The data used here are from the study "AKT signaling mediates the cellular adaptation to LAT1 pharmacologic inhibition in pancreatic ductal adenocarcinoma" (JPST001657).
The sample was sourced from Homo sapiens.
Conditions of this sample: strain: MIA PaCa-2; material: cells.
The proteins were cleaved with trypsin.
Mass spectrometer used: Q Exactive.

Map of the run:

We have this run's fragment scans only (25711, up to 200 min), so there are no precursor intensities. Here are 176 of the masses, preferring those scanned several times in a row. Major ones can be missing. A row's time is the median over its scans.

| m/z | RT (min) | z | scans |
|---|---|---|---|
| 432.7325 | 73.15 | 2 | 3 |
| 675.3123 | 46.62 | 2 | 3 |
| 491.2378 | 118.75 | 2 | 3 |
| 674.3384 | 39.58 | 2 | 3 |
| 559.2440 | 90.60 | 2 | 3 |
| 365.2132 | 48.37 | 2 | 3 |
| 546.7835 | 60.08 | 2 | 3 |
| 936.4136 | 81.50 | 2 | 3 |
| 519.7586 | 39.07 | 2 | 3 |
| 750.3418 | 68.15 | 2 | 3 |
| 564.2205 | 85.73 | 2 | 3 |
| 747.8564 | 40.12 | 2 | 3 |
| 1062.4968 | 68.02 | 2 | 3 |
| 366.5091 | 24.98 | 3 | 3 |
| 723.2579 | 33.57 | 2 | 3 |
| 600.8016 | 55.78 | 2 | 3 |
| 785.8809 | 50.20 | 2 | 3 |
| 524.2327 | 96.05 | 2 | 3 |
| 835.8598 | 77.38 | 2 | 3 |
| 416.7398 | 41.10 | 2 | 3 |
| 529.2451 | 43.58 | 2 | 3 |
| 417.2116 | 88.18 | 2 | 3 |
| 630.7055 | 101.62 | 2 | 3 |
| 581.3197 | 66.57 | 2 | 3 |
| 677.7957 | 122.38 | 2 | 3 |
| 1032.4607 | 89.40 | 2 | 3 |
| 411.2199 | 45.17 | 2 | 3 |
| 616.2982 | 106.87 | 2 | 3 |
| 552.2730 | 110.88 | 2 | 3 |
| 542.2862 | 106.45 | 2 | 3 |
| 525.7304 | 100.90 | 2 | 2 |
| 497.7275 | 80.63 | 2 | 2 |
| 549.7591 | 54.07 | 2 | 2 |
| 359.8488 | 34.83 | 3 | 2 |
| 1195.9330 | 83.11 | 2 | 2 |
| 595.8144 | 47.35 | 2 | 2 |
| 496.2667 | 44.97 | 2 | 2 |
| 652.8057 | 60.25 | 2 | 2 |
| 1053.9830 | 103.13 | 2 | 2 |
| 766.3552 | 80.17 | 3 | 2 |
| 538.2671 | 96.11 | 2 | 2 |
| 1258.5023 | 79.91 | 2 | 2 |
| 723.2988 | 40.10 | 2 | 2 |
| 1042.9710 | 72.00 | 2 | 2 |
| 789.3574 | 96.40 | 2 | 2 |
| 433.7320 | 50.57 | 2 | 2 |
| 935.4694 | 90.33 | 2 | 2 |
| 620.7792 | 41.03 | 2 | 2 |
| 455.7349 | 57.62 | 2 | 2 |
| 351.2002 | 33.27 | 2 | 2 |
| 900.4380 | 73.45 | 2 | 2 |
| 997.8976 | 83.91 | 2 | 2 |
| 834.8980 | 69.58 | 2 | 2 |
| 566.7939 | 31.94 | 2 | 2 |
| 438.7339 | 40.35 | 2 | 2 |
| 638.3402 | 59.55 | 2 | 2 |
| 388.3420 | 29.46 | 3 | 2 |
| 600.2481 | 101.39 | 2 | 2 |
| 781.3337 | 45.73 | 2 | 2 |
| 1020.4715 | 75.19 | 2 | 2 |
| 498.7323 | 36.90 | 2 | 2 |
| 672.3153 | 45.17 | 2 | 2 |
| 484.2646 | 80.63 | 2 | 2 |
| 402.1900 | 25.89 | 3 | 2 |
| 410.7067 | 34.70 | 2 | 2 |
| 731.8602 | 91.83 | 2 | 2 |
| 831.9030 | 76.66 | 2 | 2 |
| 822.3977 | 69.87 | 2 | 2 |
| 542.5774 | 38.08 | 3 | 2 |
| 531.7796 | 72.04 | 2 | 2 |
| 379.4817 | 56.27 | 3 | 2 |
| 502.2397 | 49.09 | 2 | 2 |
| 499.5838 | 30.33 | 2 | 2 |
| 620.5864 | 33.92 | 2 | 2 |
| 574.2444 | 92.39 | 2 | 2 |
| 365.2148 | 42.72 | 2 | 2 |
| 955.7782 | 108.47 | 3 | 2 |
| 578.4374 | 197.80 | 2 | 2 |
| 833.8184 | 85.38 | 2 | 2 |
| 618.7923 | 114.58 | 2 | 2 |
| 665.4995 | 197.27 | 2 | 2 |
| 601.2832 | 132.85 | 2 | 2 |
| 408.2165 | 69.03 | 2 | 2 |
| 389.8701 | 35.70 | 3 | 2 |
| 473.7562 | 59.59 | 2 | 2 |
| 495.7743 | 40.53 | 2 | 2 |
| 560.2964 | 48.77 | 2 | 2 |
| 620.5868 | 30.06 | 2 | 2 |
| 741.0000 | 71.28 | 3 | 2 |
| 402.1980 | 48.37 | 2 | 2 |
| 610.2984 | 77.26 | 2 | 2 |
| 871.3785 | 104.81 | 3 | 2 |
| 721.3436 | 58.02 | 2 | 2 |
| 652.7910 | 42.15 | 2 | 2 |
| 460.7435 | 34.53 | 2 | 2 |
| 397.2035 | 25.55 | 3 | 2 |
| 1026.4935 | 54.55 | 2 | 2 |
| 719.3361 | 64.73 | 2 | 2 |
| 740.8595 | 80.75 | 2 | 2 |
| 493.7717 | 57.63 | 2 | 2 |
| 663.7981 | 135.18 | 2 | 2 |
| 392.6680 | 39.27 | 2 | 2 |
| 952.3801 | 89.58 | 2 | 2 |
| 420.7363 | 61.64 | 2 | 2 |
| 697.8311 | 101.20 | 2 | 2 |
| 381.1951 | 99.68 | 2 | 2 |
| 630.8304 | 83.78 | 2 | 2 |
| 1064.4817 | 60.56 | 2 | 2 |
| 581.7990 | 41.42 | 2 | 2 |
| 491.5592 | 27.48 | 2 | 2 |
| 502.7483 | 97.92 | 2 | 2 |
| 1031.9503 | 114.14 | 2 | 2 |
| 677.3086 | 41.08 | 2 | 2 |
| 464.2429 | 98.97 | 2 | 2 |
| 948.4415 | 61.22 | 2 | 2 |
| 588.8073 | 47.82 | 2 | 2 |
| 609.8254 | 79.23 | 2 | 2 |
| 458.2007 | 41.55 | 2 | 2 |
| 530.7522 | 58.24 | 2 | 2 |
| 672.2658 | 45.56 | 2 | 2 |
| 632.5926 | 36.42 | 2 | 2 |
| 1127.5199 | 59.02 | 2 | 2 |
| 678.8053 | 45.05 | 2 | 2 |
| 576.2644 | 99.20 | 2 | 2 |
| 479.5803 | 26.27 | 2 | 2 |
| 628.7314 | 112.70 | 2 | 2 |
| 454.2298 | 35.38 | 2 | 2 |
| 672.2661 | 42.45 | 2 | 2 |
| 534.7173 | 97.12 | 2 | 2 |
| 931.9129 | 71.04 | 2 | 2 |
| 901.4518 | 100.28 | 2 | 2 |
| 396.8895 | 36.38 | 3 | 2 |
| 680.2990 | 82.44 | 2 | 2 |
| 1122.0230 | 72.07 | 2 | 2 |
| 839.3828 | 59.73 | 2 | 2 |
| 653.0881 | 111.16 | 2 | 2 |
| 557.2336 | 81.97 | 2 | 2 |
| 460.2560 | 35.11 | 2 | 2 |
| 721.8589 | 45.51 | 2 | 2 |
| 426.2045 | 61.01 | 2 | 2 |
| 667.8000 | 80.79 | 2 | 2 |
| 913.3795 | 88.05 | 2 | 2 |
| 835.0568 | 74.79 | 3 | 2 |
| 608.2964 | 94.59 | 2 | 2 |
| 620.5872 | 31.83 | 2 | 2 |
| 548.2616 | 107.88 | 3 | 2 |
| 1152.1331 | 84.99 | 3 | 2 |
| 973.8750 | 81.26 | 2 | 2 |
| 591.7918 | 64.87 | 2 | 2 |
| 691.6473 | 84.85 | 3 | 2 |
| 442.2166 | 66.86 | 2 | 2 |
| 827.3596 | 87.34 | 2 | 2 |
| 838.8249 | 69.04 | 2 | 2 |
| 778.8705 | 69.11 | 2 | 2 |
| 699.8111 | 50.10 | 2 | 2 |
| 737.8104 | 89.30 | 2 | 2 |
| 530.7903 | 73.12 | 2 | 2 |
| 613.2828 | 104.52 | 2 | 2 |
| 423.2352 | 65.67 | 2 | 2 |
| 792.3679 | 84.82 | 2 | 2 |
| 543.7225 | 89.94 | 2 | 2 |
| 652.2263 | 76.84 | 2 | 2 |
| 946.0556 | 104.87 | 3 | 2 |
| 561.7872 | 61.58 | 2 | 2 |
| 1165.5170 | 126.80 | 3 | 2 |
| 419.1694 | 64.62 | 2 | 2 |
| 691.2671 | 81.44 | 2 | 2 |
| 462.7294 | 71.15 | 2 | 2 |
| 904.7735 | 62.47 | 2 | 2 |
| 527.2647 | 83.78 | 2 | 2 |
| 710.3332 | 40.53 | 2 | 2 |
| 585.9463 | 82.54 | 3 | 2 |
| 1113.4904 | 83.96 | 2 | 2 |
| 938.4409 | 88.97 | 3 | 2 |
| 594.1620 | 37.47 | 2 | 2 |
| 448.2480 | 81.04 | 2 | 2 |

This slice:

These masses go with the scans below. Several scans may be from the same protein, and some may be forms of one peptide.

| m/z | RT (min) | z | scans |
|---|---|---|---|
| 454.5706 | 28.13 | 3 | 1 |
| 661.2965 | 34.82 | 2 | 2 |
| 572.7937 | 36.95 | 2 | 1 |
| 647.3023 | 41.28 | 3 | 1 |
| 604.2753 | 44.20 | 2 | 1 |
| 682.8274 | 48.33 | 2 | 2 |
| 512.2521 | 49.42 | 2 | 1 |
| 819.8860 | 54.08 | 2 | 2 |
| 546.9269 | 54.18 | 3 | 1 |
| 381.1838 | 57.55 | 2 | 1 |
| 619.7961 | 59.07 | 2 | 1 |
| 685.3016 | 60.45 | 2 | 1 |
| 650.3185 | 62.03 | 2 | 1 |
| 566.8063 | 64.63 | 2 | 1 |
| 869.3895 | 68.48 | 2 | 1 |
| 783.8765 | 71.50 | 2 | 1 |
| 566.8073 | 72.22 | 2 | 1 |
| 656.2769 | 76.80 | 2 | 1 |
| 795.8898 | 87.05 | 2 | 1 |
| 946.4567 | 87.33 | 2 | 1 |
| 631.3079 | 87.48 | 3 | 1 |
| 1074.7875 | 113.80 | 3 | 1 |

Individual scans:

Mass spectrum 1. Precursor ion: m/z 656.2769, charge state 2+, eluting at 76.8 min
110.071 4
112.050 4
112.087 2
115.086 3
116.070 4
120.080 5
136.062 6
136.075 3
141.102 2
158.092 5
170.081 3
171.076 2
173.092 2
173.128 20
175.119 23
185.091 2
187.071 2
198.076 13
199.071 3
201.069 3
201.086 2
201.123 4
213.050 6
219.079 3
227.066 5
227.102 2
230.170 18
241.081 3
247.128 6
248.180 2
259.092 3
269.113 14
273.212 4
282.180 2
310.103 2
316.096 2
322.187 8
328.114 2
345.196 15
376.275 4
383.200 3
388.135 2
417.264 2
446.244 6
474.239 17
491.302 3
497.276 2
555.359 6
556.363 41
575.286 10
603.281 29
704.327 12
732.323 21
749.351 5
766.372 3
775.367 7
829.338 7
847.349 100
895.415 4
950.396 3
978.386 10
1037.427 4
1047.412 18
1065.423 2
Ranked matches:
  (tmt)-DEEEDMSLD [confident]
Peak annotations:
847.349	b5
603.281	b3
732.323	b4
173.128	internal SL-CO
1047.412	b7-H2O
230.170	whole tag
474.239	b2
345.196	b1
704.327	a4
978.386	b6
575.286	a3
829.338	b5-H2O
446.244	a2
247.128	y2
201.123	internal SL
1037.427	a7
201.069	internal MS-H2O
950.396	a6
241.081	internal EE-H2O
219.079	internal MS
259.092	internal EE
1065.423	b7
388.135	internal EEE

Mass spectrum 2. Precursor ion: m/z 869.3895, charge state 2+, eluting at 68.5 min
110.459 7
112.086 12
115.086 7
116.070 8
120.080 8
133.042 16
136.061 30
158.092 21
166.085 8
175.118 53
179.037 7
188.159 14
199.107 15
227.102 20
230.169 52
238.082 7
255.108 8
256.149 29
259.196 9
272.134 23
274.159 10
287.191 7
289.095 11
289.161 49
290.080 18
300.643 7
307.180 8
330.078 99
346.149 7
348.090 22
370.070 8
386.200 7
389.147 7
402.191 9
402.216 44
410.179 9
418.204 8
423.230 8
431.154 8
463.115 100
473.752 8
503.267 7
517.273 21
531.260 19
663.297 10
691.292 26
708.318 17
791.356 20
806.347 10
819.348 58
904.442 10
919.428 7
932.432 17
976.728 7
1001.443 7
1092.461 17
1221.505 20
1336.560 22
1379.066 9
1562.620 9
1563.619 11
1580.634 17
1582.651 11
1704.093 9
Ranked matches:
  (tmt)-GDEC(cam)QLC(cam)EVENR [confident]
Peak annotations:
819.348	b5
175.118	y1
230.169	whole tag
289.161	y2
402.216	b2
691.292	b4
272.134	y2-NH3
1336.560	y10
158.092	y1-NH3
517.273	y4
791.356	a5
1221.505	b8
531.260	b3
1092.461	b7
932.432	b6
133.042	immonium C(cam)
112.086	immonium R-NH3
806.347	y6
663.297	a4
904.442	a6
259.196	a1
418.204	y3
287.191	b1
503.267	a3
389.147	internal C(cam)EV
919.428	y7

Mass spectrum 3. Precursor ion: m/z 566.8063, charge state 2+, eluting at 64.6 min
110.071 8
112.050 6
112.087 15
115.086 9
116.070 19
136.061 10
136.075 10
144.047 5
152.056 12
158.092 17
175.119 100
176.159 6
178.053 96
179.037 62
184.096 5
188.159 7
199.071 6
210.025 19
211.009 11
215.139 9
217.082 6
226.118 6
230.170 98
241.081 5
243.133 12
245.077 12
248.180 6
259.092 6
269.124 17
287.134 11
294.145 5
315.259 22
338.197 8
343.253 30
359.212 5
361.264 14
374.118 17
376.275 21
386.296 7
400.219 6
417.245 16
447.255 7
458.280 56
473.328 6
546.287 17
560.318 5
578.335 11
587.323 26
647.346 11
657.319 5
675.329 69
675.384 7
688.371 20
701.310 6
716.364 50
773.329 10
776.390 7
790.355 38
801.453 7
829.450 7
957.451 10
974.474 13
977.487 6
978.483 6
Ranked matches:
  (tmt)-LN(deam)EEIER [fairly confident]
Peak annotations:
175.119	y1
230.170	whole tag
675.329	y5
458.280	b2
716.364	b4
790.355	y6
343.253	b1
587.323	b3
315.259	a1
688.371	a4
158.092	y1-NH3
546.287	y4
374.118	internal N(deam)EE
417.245	y3
112.087	immonium R-NH3
245.077	internal N(deam)E
243.133	internal EI
287.134	y2-NH3
773.329	y6-NH3
215.139	internal EI-CO
801.453	a5
829.450	b5
400.219	y3-NH3
259.092	internal EE
217.082	internal N(deam)E-CO
241.081	internal EE-H2O
657.319	y5-H2O

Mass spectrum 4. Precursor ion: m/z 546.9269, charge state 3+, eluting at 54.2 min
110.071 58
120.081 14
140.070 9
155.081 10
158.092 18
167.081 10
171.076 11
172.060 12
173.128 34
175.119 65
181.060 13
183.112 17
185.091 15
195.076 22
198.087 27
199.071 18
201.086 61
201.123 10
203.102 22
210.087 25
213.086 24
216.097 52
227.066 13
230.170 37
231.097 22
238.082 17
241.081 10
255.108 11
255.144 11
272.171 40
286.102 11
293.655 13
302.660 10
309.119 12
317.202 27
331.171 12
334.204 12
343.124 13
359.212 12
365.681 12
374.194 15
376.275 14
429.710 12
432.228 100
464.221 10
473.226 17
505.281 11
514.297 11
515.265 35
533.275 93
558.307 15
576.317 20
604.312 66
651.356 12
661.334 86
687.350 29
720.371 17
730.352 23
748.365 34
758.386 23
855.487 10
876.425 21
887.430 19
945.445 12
Ranked matches:
  (tmt)-SN(deam)TAGSQSQVETEA [confident]
Peak annotations:
432.228	b2
533.275	b3
661.334	b5
604.312	b4
201.086	y2-H2O
216.097	internal AGS
230.170	whole tag
515.265	b3-H2O
748.365	b6
198.087	internal AGS-H2O
317.202	b1
730.352	b6-H2O
876.425	b7
576.317	a4
720.371	a6
945.445	b8-H2O
505.281	a3

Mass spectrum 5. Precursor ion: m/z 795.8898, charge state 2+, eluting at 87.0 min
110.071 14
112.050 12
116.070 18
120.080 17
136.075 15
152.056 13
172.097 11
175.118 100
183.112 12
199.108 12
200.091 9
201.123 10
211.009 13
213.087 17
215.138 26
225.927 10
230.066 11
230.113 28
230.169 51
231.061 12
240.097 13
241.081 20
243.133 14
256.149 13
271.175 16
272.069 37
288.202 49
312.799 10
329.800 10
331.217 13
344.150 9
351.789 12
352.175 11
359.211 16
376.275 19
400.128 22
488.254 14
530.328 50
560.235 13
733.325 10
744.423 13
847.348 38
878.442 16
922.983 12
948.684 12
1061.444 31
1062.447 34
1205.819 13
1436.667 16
Ranked matches:
  (tmt)-EEEDDVDLELR [confident]
Peak annotations:
175.118	y1
230.169	whole tag
530.328	y4
288.202	y2
847.348	b5
1062.447	b7 M+1
1061.444	b7
271.175	y2-NH3
359.211	b1
488.254	b2
744.423	y6
331.217	a1

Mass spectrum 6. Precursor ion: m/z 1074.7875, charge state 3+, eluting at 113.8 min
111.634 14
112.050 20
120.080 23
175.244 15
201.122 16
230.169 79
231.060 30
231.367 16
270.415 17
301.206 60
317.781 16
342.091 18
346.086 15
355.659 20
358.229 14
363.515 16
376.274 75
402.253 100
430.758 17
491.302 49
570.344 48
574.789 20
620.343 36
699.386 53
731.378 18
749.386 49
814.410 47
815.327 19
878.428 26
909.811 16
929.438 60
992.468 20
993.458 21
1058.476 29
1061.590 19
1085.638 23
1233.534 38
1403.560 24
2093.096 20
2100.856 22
Ranked matches:
  (tmt)-ATPAEDDEDDDIDLFGS(ph)DNEEEDK(tmt) [confident]
Peak annotations:
402.253	b2
230.169	whole tag
376.274	y1
301.206	b1
929.438	b7
699.386	b5
491.302	y2
749.386	y4
570.344	b4
814.410	b6
1233.534	y9-H3PO4
620.343	y3
231.060	internal DD
1058.476	b8
878.428	y5
1403.560	b11
120.080	immonium F
992.468	y6
731.378	y4-H2O
346.086	internal DDD

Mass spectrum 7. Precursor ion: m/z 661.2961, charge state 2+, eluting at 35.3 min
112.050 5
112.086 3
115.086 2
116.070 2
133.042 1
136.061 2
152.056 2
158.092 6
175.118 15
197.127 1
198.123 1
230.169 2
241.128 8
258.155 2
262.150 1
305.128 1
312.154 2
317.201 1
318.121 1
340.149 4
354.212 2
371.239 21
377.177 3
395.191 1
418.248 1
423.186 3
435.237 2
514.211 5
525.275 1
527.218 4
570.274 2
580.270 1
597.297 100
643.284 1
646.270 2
Ranked matches: none found

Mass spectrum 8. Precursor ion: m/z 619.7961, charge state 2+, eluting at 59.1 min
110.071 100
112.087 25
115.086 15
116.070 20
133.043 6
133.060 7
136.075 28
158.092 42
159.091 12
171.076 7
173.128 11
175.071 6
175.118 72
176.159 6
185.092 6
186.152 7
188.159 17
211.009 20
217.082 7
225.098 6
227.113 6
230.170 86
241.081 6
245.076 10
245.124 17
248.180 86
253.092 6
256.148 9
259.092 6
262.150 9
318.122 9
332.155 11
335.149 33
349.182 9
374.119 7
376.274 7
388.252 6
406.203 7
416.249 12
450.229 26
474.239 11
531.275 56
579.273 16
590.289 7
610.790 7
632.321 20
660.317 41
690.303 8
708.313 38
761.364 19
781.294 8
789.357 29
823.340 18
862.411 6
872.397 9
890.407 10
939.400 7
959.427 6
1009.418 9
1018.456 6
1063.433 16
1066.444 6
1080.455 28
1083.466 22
Ranked matches:
  (tmt)-WDEETSSR [confident]
Peak annotations:
230.170	whole tag
175.118	y1
531.275	b2
158.092	y1-NH3
660.317	b3
708.313	y6
789.357	b4
450.229	y4
112.087	immonium R-NH3
632.321	a3
761.364	a4
823.340	y7
245.124	y2-NH3
579.273	y5
416.249	b1
159.091	immonium W
332.155	y3-NH3
890.407	b5
349.182	y3
872.397	b5-H2O
262.150	y2
690.303	y6-H2O
374.119	internal DEE
610.790	prec-H2O++
388.252	a1
862.411	a5
959.427	b6-H2O

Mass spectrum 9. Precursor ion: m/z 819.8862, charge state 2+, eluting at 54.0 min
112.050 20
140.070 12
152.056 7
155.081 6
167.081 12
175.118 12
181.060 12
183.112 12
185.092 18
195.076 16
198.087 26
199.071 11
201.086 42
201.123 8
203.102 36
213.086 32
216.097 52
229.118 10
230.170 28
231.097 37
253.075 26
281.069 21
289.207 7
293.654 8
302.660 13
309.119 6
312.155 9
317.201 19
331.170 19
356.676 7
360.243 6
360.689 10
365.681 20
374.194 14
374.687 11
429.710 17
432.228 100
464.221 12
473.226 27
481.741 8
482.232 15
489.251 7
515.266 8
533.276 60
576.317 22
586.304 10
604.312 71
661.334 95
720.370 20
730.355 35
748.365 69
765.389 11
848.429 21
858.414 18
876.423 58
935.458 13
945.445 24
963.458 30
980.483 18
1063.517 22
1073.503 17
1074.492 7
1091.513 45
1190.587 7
Same neutral mass as scan 4, at another charge and at about the same time. The peaks in common include that scan's b1, b2, b3, b4, b5, b6 and b7.
Ranked matches:
  (tmt)-SN(deam)TAGSQSQVETEA [confident]
Peak annotations:
432.228	b2
661.334	b5
604.312	b4
748.365	b6
533.276	b3
876.423	b7
216.097	internal SQ
1091.513	b9
201.086	y2-H2O
231.097	internal ET
203.102	internal ET-CO
730.355	b6-H2O
213.086	internal ET-H2O
963.458	b8
230.170	whole tag
198.087	internal SQ-H2O
945.445	b8-H2O
1063.517	a9
576.317	a4
848.429	a7
720.370	a6
317.201	b1
858.414	b7-H2O
1073.503	b9-H2O
935.458	a8
586.304	b4-H2O
229.118	internal VE
515.266	b3-H2O
201.123	internal VE-CO
1190.587	b10
289.207	a1
1074.492	b9-NH3

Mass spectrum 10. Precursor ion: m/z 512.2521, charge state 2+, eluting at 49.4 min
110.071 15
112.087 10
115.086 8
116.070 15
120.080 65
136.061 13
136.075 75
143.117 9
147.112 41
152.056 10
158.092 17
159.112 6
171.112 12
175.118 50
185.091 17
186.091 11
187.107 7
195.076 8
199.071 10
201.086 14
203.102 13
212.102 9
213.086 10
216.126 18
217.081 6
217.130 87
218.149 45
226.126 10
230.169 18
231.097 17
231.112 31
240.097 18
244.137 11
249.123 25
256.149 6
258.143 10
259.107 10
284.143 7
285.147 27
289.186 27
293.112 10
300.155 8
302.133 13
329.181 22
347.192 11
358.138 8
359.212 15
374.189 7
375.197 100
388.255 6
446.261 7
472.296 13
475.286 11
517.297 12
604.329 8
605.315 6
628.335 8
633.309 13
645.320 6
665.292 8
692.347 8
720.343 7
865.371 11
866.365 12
Ranked matches:
  (tmt)-ELT(ph)PASP [doubtful]
  (tmt)-ELTPAS(ph)P [doubtful]
The fragments leave the site open.
Peak annotations, taking the likeliest candidate:
230.169	whole tag
185.091	y2-H2O
116.070	y1
359.212	b1
203.102	y2
472.296	b2
665.292	y6

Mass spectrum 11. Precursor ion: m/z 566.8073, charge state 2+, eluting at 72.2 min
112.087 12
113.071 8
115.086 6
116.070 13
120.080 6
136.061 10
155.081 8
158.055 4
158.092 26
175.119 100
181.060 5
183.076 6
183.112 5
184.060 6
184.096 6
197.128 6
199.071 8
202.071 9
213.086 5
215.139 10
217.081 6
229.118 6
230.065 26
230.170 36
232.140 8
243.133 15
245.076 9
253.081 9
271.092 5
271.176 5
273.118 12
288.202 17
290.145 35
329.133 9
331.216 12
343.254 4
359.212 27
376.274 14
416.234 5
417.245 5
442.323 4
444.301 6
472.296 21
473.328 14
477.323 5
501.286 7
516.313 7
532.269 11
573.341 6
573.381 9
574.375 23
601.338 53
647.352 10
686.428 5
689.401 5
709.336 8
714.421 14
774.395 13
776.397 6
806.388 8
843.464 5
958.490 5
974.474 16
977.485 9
Ranked matches:
  (tmt)-ELELEDR [fairly confident]
Peak annotations:
175.119	y1
601.338	b3
230.170	whole tag
290.145	y2
359.212	b1
158.092	y1-NH3
472.296	b2
243.133	internal LE
714.421	b4
774.395	y6
112.087	immonium R-NH3
331.216	a1
273.118	y2-NH3
532.269	y4
215.139	internal LE-CO
245.076	internal ED
573.341	a3
444.301	a2
217.081	internal ED-CO
843.464	b5
958.490	b6
686.428	a4

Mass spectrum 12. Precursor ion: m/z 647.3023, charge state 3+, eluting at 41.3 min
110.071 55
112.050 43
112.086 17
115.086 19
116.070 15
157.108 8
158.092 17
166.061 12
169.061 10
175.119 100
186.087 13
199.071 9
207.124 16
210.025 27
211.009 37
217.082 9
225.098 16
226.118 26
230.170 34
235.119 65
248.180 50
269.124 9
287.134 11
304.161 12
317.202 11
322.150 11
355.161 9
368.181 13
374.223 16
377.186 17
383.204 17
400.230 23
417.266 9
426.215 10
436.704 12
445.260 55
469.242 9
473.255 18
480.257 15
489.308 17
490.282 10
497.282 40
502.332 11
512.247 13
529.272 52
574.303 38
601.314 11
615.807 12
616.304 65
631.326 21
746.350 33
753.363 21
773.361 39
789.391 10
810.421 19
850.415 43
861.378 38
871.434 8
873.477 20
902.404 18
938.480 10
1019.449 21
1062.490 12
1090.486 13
Ranked matches:
  (tmt)-SGAEGDDTGAPHSPQER [confident]
Peak annotations:
175.119	y1
235.119	internal PH
616.304	y5
445.260	b3
110.071	immonium H
529.272	y4
850.415	y7
574.303	b4
861.378	b7
230.170	whole tag
746.350	b6
226.118	internal PQ
631.326	b5
753.363	y6
1019.449	b9
158.092	y1-NH3
112.086	immonium R-NH3
377.186	y6++
374.223	b2
207.124	internal PH-CO
225.098	internal HS
368.181	y6-H2O++
1090.486	b10
512.247	y4-NH3
1062.490	y10-NH3
304.161	y2
322.150	internal PHS
317.202	b1
287.134	y2-NH3
217.082	internal DT
199.071	internal DT-H2O
355.161	internal PQE
417.266	a3
157.108	y1-H2O

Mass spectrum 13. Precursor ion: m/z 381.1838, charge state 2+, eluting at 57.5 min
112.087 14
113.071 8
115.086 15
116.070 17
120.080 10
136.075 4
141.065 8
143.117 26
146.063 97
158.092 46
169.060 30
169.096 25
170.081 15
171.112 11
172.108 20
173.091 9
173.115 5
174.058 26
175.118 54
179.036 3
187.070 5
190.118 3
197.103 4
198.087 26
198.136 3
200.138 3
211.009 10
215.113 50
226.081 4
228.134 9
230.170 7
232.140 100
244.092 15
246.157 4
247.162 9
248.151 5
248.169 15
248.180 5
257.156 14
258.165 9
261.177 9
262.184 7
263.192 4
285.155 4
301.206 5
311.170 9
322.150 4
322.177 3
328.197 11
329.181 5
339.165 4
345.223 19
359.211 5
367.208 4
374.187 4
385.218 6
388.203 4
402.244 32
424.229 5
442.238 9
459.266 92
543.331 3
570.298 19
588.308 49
Ranked matches:
  (ac)-MEGGLGR [confident]
Peak annotations:
232.140	y2
146.063	a1
459.266	y5
175.118	y1
215.113	y2-NH3
588.308	y6
158.092	y1-NH3
402.244	y4
169.060	internal EG-H2O
174.058	b1
143.117	internal GL-CO
345.223	y3
570.298	y6-H2O
244.092	internal EGG
112.087	immonium R-NH3
328.197	y3-NH3
171.112	internal GL
228.134	internal GGL
442.238	y5-NH3
385.218	y4-NH3
187.070	internal EG
285.155	internal GGLG
226.081	internal EGG-H2O

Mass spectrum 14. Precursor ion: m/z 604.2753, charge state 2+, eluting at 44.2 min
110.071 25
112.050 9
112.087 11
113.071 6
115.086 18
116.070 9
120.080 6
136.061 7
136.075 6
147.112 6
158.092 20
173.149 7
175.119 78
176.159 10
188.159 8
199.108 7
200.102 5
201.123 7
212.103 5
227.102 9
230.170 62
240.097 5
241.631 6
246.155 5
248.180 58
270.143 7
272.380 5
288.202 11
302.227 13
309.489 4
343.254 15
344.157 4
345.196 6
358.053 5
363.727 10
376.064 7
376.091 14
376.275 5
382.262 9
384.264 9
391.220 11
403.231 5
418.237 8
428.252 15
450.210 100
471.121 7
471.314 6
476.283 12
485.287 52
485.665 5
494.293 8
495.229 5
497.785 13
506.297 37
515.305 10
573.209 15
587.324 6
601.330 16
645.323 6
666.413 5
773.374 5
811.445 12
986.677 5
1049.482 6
Ranked matches: unassigned

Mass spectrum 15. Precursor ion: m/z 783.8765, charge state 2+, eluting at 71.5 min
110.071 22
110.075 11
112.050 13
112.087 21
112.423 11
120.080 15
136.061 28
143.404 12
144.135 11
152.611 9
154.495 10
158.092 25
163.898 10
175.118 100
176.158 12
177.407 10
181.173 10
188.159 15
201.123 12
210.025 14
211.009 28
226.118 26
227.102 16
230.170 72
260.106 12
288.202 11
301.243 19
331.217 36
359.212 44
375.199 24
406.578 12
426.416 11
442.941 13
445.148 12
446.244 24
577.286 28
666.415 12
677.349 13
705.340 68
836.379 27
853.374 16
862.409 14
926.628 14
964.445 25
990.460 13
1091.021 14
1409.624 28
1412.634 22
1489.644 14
Ranked matches:
  (tmt)-ESMQMQVEAER [confident]
Peak annotations:
175.118	y1
230.170	whole tag
705.340	b4
359.212	b1
331.217	a1
577.286	b3
836.379	b5
964.445	b6
158.092	y1-NH3
446.244	b2
375.199	y3
112.087	immonium R-NH3
862.409	y7
677.349	a4
990.460	y8
260.106	internal MQ

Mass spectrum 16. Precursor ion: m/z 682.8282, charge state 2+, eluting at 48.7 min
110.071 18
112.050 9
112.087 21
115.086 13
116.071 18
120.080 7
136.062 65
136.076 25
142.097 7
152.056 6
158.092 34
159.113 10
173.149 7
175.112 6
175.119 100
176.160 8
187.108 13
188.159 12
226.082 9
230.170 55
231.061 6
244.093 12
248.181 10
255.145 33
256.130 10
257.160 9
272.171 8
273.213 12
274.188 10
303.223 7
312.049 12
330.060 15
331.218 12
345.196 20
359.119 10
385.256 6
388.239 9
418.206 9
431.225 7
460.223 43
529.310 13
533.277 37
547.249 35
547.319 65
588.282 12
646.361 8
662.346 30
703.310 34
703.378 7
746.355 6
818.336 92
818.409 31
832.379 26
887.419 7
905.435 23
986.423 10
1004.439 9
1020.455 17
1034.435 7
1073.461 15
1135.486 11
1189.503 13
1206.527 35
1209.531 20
Ranked matches:
  (tmt)-DDQDDVSSVR [confident]
Peak annotations:
175.119	y1
818.336	b5
547.319	y5
230.170	whole tag
460.223	b2
158.092	y1-NH3
703.310	b4
662.346	y6
905.435	y8
112.087	immonium R-NH3
345.196	b1
1020.455	y9
1073.461	b8-H2O
529.310	y5-H2O
187.108	internal VS
588.282	b3
244.093	internal DQ
159.113	internal VS-CO
274.188	y2
986.423	b7-H2O
359.119	internal DQD
257.160	y2-NH3
1004.439	b7
887.419	y8-H2O
431.225	y4-NH3
231.061	internal DD

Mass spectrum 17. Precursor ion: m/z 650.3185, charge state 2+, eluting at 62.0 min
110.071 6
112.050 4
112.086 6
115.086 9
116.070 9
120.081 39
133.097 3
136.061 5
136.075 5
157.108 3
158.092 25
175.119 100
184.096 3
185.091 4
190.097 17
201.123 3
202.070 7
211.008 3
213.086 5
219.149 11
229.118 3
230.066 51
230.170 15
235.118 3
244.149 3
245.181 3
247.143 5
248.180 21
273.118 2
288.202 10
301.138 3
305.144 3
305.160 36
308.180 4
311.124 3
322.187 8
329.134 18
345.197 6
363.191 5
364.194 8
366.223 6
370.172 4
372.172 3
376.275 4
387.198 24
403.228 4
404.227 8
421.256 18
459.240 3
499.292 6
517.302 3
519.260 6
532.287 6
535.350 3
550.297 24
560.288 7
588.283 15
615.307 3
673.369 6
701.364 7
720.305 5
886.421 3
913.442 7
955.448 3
Ranked matches:
  (tmt)-DGGELPDPDR [fairly confident]
Peak annotations:
175.119	y1
158.092	y1-NH3
387.198	y3
588.283	b4
230.170	whole tag
913.442	b7
560.288	a4
701.364	b5
112.086	immonium R-NH3
673.369	a5
345.197	b1
370.172	y3-NH3
955.448	y9
157.108	y1-H2O
459.240	b3
273.118	y2-NH3

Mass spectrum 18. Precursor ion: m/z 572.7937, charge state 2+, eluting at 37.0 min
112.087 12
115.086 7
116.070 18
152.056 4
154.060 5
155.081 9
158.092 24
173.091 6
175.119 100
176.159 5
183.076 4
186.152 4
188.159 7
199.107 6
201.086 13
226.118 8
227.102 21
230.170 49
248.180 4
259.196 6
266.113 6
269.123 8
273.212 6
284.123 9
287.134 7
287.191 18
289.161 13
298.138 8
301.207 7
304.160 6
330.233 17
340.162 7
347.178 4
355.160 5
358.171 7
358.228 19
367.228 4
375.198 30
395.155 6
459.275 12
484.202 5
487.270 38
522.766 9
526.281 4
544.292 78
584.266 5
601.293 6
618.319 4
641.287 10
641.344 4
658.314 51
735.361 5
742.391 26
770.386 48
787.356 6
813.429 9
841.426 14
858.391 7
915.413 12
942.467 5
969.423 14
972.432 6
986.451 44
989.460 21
Ranked matches:
  (tmt)-GAEGPEAER [confident]
Peak annotations:
175.119	y1
544.292	b4
658.314	y6
230.170	whole tag
770.386	b6
487.270	b3
375.198	y3
742.391	a6
158.092	y1-NH3
227.102	internal PE
358.228	b2
287.191	b1
330.233	a2
841.426	b7
201.086	internal AE
112.087	immonium R-NH3
459.275	a3
641.287	y6-NH3
284.123	internal EGP
155.081	internal GP
813.429	a7
298.138	internal PEA
287.134	y2-NH3
358.171	y3-NH3
858.391	y8
787.356	y7
304.160	y2
259.196	a1
173.091	internal AE-CO
266.113	internal EGP-H2O
601.293	y5
199.107	internal PE-CO
584.266	y5-NH3
355.160	internal AEGP
526.281	b4-H2O
641.344	b5
183.076	internal AE-H2O

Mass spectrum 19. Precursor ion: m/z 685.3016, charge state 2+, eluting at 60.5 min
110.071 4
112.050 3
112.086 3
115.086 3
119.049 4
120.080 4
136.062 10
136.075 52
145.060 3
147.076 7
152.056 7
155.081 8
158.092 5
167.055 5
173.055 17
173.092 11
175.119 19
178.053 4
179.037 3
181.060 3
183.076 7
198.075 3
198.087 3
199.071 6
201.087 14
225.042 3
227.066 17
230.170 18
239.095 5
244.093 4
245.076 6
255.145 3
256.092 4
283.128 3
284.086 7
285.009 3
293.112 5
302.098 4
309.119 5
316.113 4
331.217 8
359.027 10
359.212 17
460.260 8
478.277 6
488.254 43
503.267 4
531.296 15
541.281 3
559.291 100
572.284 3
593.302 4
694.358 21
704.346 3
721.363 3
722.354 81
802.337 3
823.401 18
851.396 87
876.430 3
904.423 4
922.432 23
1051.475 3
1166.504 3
Ranked matches:
  (tmt)-EEAYEAEDGAG [confident]
Peak annotations:
559.291	b3
851.396	b5
722.354	b4
136.075	immonium Y
488.254	b2
922.432	b6
694.358	a4
823.401	a5
230.170	whole tag
359.212	b1
227.066	internal ED-H2O
173.055	internal DG
531.296	a3
201.087	internal EA
173.092	internal EA-CO
331.217	a1
460.260	a2
147.076	y2
183.076	internal EA-H2O
284.086	internal EDG-H2O
245.076	internal ED
293.112	internal YE
302.098	internal EDG
316.113	internal AED
904.423	b6-H2O
244.093	internal DGA
1051.475	b7
145.060	internal DG-CO
541.281	b3-H2O
1166.504	b8
704.346	b4-H2O

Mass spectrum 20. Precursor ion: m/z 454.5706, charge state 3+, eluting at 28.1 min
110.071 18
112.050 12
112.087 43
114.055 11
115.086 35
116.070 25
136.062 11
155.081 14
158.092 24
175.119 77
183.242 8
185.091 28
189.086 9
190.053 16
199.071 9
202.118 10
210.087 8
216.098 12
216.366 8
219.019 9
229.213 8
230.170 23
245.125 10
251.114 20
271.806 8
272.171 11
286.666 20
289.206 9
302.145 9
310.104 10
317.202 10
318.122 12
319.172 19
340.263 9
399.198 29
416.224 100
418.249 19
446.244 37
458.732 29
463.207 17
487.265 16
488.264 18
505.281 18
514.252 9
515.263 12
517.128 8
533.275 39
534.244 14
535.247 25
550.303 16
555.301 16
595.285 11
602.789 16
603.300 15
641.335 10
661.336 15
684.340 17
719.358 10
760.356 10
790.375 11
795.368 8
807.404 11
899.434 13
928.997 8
Ranked matches:
  (tmt)-SESQERPGSR [confident]
Peak annotations:
416.224	y4
175.119	y1
112.087	immonium R-NH3
533.275	b3
446.244	b2
399.198	y4-NH3
458.732	y8++
158.092	y1-NH3
230.170	whole tag
286.666	y5++
319.172	y3
418.249	a2
505.281	a3
684.340	y6-NH3
555.301	y5-NH3
661.336	b4
155.081	internal PG
899.434	y8-NH3
515.263	b3-H2O
216.098	internal SQ
790.375	b5
317.202	b1
245.125	y2-NH3
514.252	y9-H2O++
302.145	y3-NH3
289.206	a1

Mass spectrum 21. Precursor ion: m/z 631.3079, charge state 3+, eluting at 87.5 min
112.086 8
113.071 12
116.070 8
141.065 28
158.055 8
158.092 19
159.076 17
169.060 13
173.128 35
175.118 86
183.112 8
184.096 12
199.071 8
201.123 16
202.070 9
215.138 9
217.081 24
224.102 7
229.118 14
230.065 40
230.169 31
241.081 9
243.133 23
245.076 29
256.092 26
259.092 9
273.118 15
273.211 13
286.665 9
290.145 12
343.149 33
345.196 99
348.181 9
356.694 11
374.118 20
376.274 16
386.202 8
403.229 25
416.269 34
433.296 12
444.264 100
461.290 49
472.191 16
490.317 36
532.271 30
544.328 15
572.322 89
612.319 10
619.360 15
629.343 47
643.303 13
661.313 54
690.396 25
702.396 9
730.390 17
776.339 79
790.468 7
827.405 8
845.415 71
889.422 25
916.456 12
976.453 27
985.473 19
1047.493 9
Ranked matches:
  (tmt)-DVQGTDASLDEELDR [confident]
Peak annotations:
444.264	b2
345.196	b1
572.322	b3
175.118	y1
776.339	y6
845.415	b6
661.313	y5
629.343	b4
173.128	internal SL-CO
416.269	a2
230.169	whole tag
532.271	y4
245.076	internal DE
141.065	internal GT-H2O
976.453	y8
403.229	y3
889.422	y7
217.081	internal TD
243.133	internal EL
374.118	internal DEE
158.092	y1-NH3
985.473	b8-H2O
730.390	b5
159.076	internal GT
201.123	internal SL
273.118	y2-NH3
544.328	a3
229.118	internal LD
643.303	y5-H2O
290.145	y2
916.456	b7
612.319	b4-NH3
215.138	internal EL-CO
241.081	internal EE-H2O
259.092	internal EE
702.396	a5
1047.493	y9
386.202	y3-NH3
199.071	internal TD-H2O
827.405	b6-H2O
112.086	immonium R-NH3
183.112	internal SL-H2O

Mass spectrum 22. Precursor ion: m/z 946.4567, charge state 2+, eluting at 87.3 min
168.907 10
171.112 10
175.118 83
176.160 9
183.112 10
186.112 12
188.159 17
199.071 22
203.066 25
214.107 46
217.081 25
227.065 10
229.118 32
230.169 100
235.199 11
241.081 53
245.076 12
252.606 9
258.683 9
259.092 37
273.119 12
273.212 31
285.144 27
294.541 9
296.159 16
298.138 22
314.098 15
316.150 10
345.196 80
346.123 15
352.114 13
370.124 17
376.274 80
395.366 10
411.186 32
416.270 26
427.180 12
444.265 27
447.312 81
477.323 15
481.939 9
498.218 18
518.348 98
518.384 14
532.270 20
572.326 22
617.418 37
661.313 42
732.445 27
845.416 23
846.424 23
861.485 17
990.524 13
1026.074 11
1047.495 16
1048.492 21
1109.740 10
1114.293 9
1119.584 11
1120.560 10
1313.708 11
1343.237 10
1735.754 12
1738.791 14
Same neutral mass as scan 21, at another charge and at about the same time. Recurring here: that scan's b1, b2, b3, b6, y1, y4, y5 and y9.
Ranked matches:
  (tmt)-DVQGTDASLDEELDR [confident]
Peak annotations:
230.169	whole tag
175.118	y1
345.196	b1
661.313	y5
444.265	b2
416.270	a2
846.424	b6 M+1
845.416	b6
298.138	internal SLD-H2O
572.326	b3
1048.492	y9 M+1
532.270	y4
1047.495	y9
273.119	y2-NH3
316.150	internal SLD

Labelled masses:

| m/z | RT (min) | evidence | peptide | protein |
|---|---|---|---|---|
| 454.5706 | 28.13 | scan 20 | (tmt)-SESQERPGSR | LARP1B |
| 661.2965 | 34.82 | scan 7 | unlabelled | - |
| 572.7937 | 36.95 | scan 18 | (tmt)-GAEGPEAER | PKP3 |
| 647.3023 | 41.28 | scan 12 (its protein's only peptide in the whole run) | (tmt)-SGAEGDDTGAPHSPQER | HEATR6 (rests on one peptide) |
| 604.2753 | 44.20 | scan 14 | unlabelled | - |
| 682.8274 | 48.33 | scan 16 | (tmt)-DDQDDVSSVR | LARP1B |
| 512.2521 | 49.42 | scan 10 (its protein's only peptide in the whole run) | (tmt)-ELT(ph)PASP (only a guess) | ERCC5, if the peptide is right (rests on one peptide) |
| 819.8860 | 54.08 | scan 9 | (tmt)-SN(deam)TAGSQSQVETEA | FKBP4 |
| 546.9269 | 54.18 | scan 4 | (tmt)-SN(deam)TAGSQSQVETEA | FKBP4 |
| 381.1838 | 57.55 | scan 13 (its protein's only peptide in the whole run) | (ac)-MEGGLGR | SPR (rests on one peptide) |
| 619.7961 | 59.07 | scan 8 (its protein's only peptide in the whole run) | (tmt)-WDEETSSR | PLCB3 (rests on one peptide) |
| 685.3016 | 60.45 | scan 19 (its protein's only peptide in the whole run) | (tmt)-EEAYEAEDGAG | WDR83 (rests on one peptide) |
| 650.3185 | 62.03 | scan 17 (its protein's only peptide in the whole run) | (tmt)-DGGELPDPDR | CADM2 (rests on one peptide) |
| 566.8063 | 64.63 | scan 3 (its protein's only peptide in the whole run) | (tmt)-LN(deam)EEIER | CDC42BPB (or a close relative) (rests on one peptide) |
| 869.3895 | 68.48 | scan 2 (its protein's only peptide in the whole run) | (tmt)-GDEC(cam)QLC(cam)EVENR | ATRN (rests on one peptide) |
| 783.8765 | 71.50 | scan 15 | (tmt)-ESMQMQVEAER | STOML2 |
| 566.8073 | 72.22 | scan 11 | (tmt)-ELELEDR | MICAL3 |
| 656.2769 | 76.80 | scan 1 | (tmt)-DEEEDMSLD | ADRM1 |
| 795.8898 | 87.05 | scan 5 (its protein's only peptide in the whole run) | (tmt)-EEEDDVDLELR | XAB2 (rests on one peptide) |
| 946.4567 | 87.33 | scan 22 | (tmt)-DVQGTDASLDEELDR | STOML2 |
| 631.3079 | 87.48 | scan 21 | (tmt)-DVQGTDASLDEELDR | STOML2 |
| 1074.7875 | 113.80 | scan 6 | (tmt)-ATPAEDDEDDDIDLFGS(ph)DNEEEDK(tmt) | EEF1D |

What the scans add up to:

- Scans 15, 21 and 22: 2 peptides of Stomatin-like protein 2, mitochondrial (STOML2, Q9UJZ1). These scans cover residues 188-198 and 338-352 of its 356 residues.
- Scans 16 and 20: 2 peptides of La-related protein 1B (LARP1B, Q659C4). These scans cover residues 88-97 and 129-138 of its 914 residues.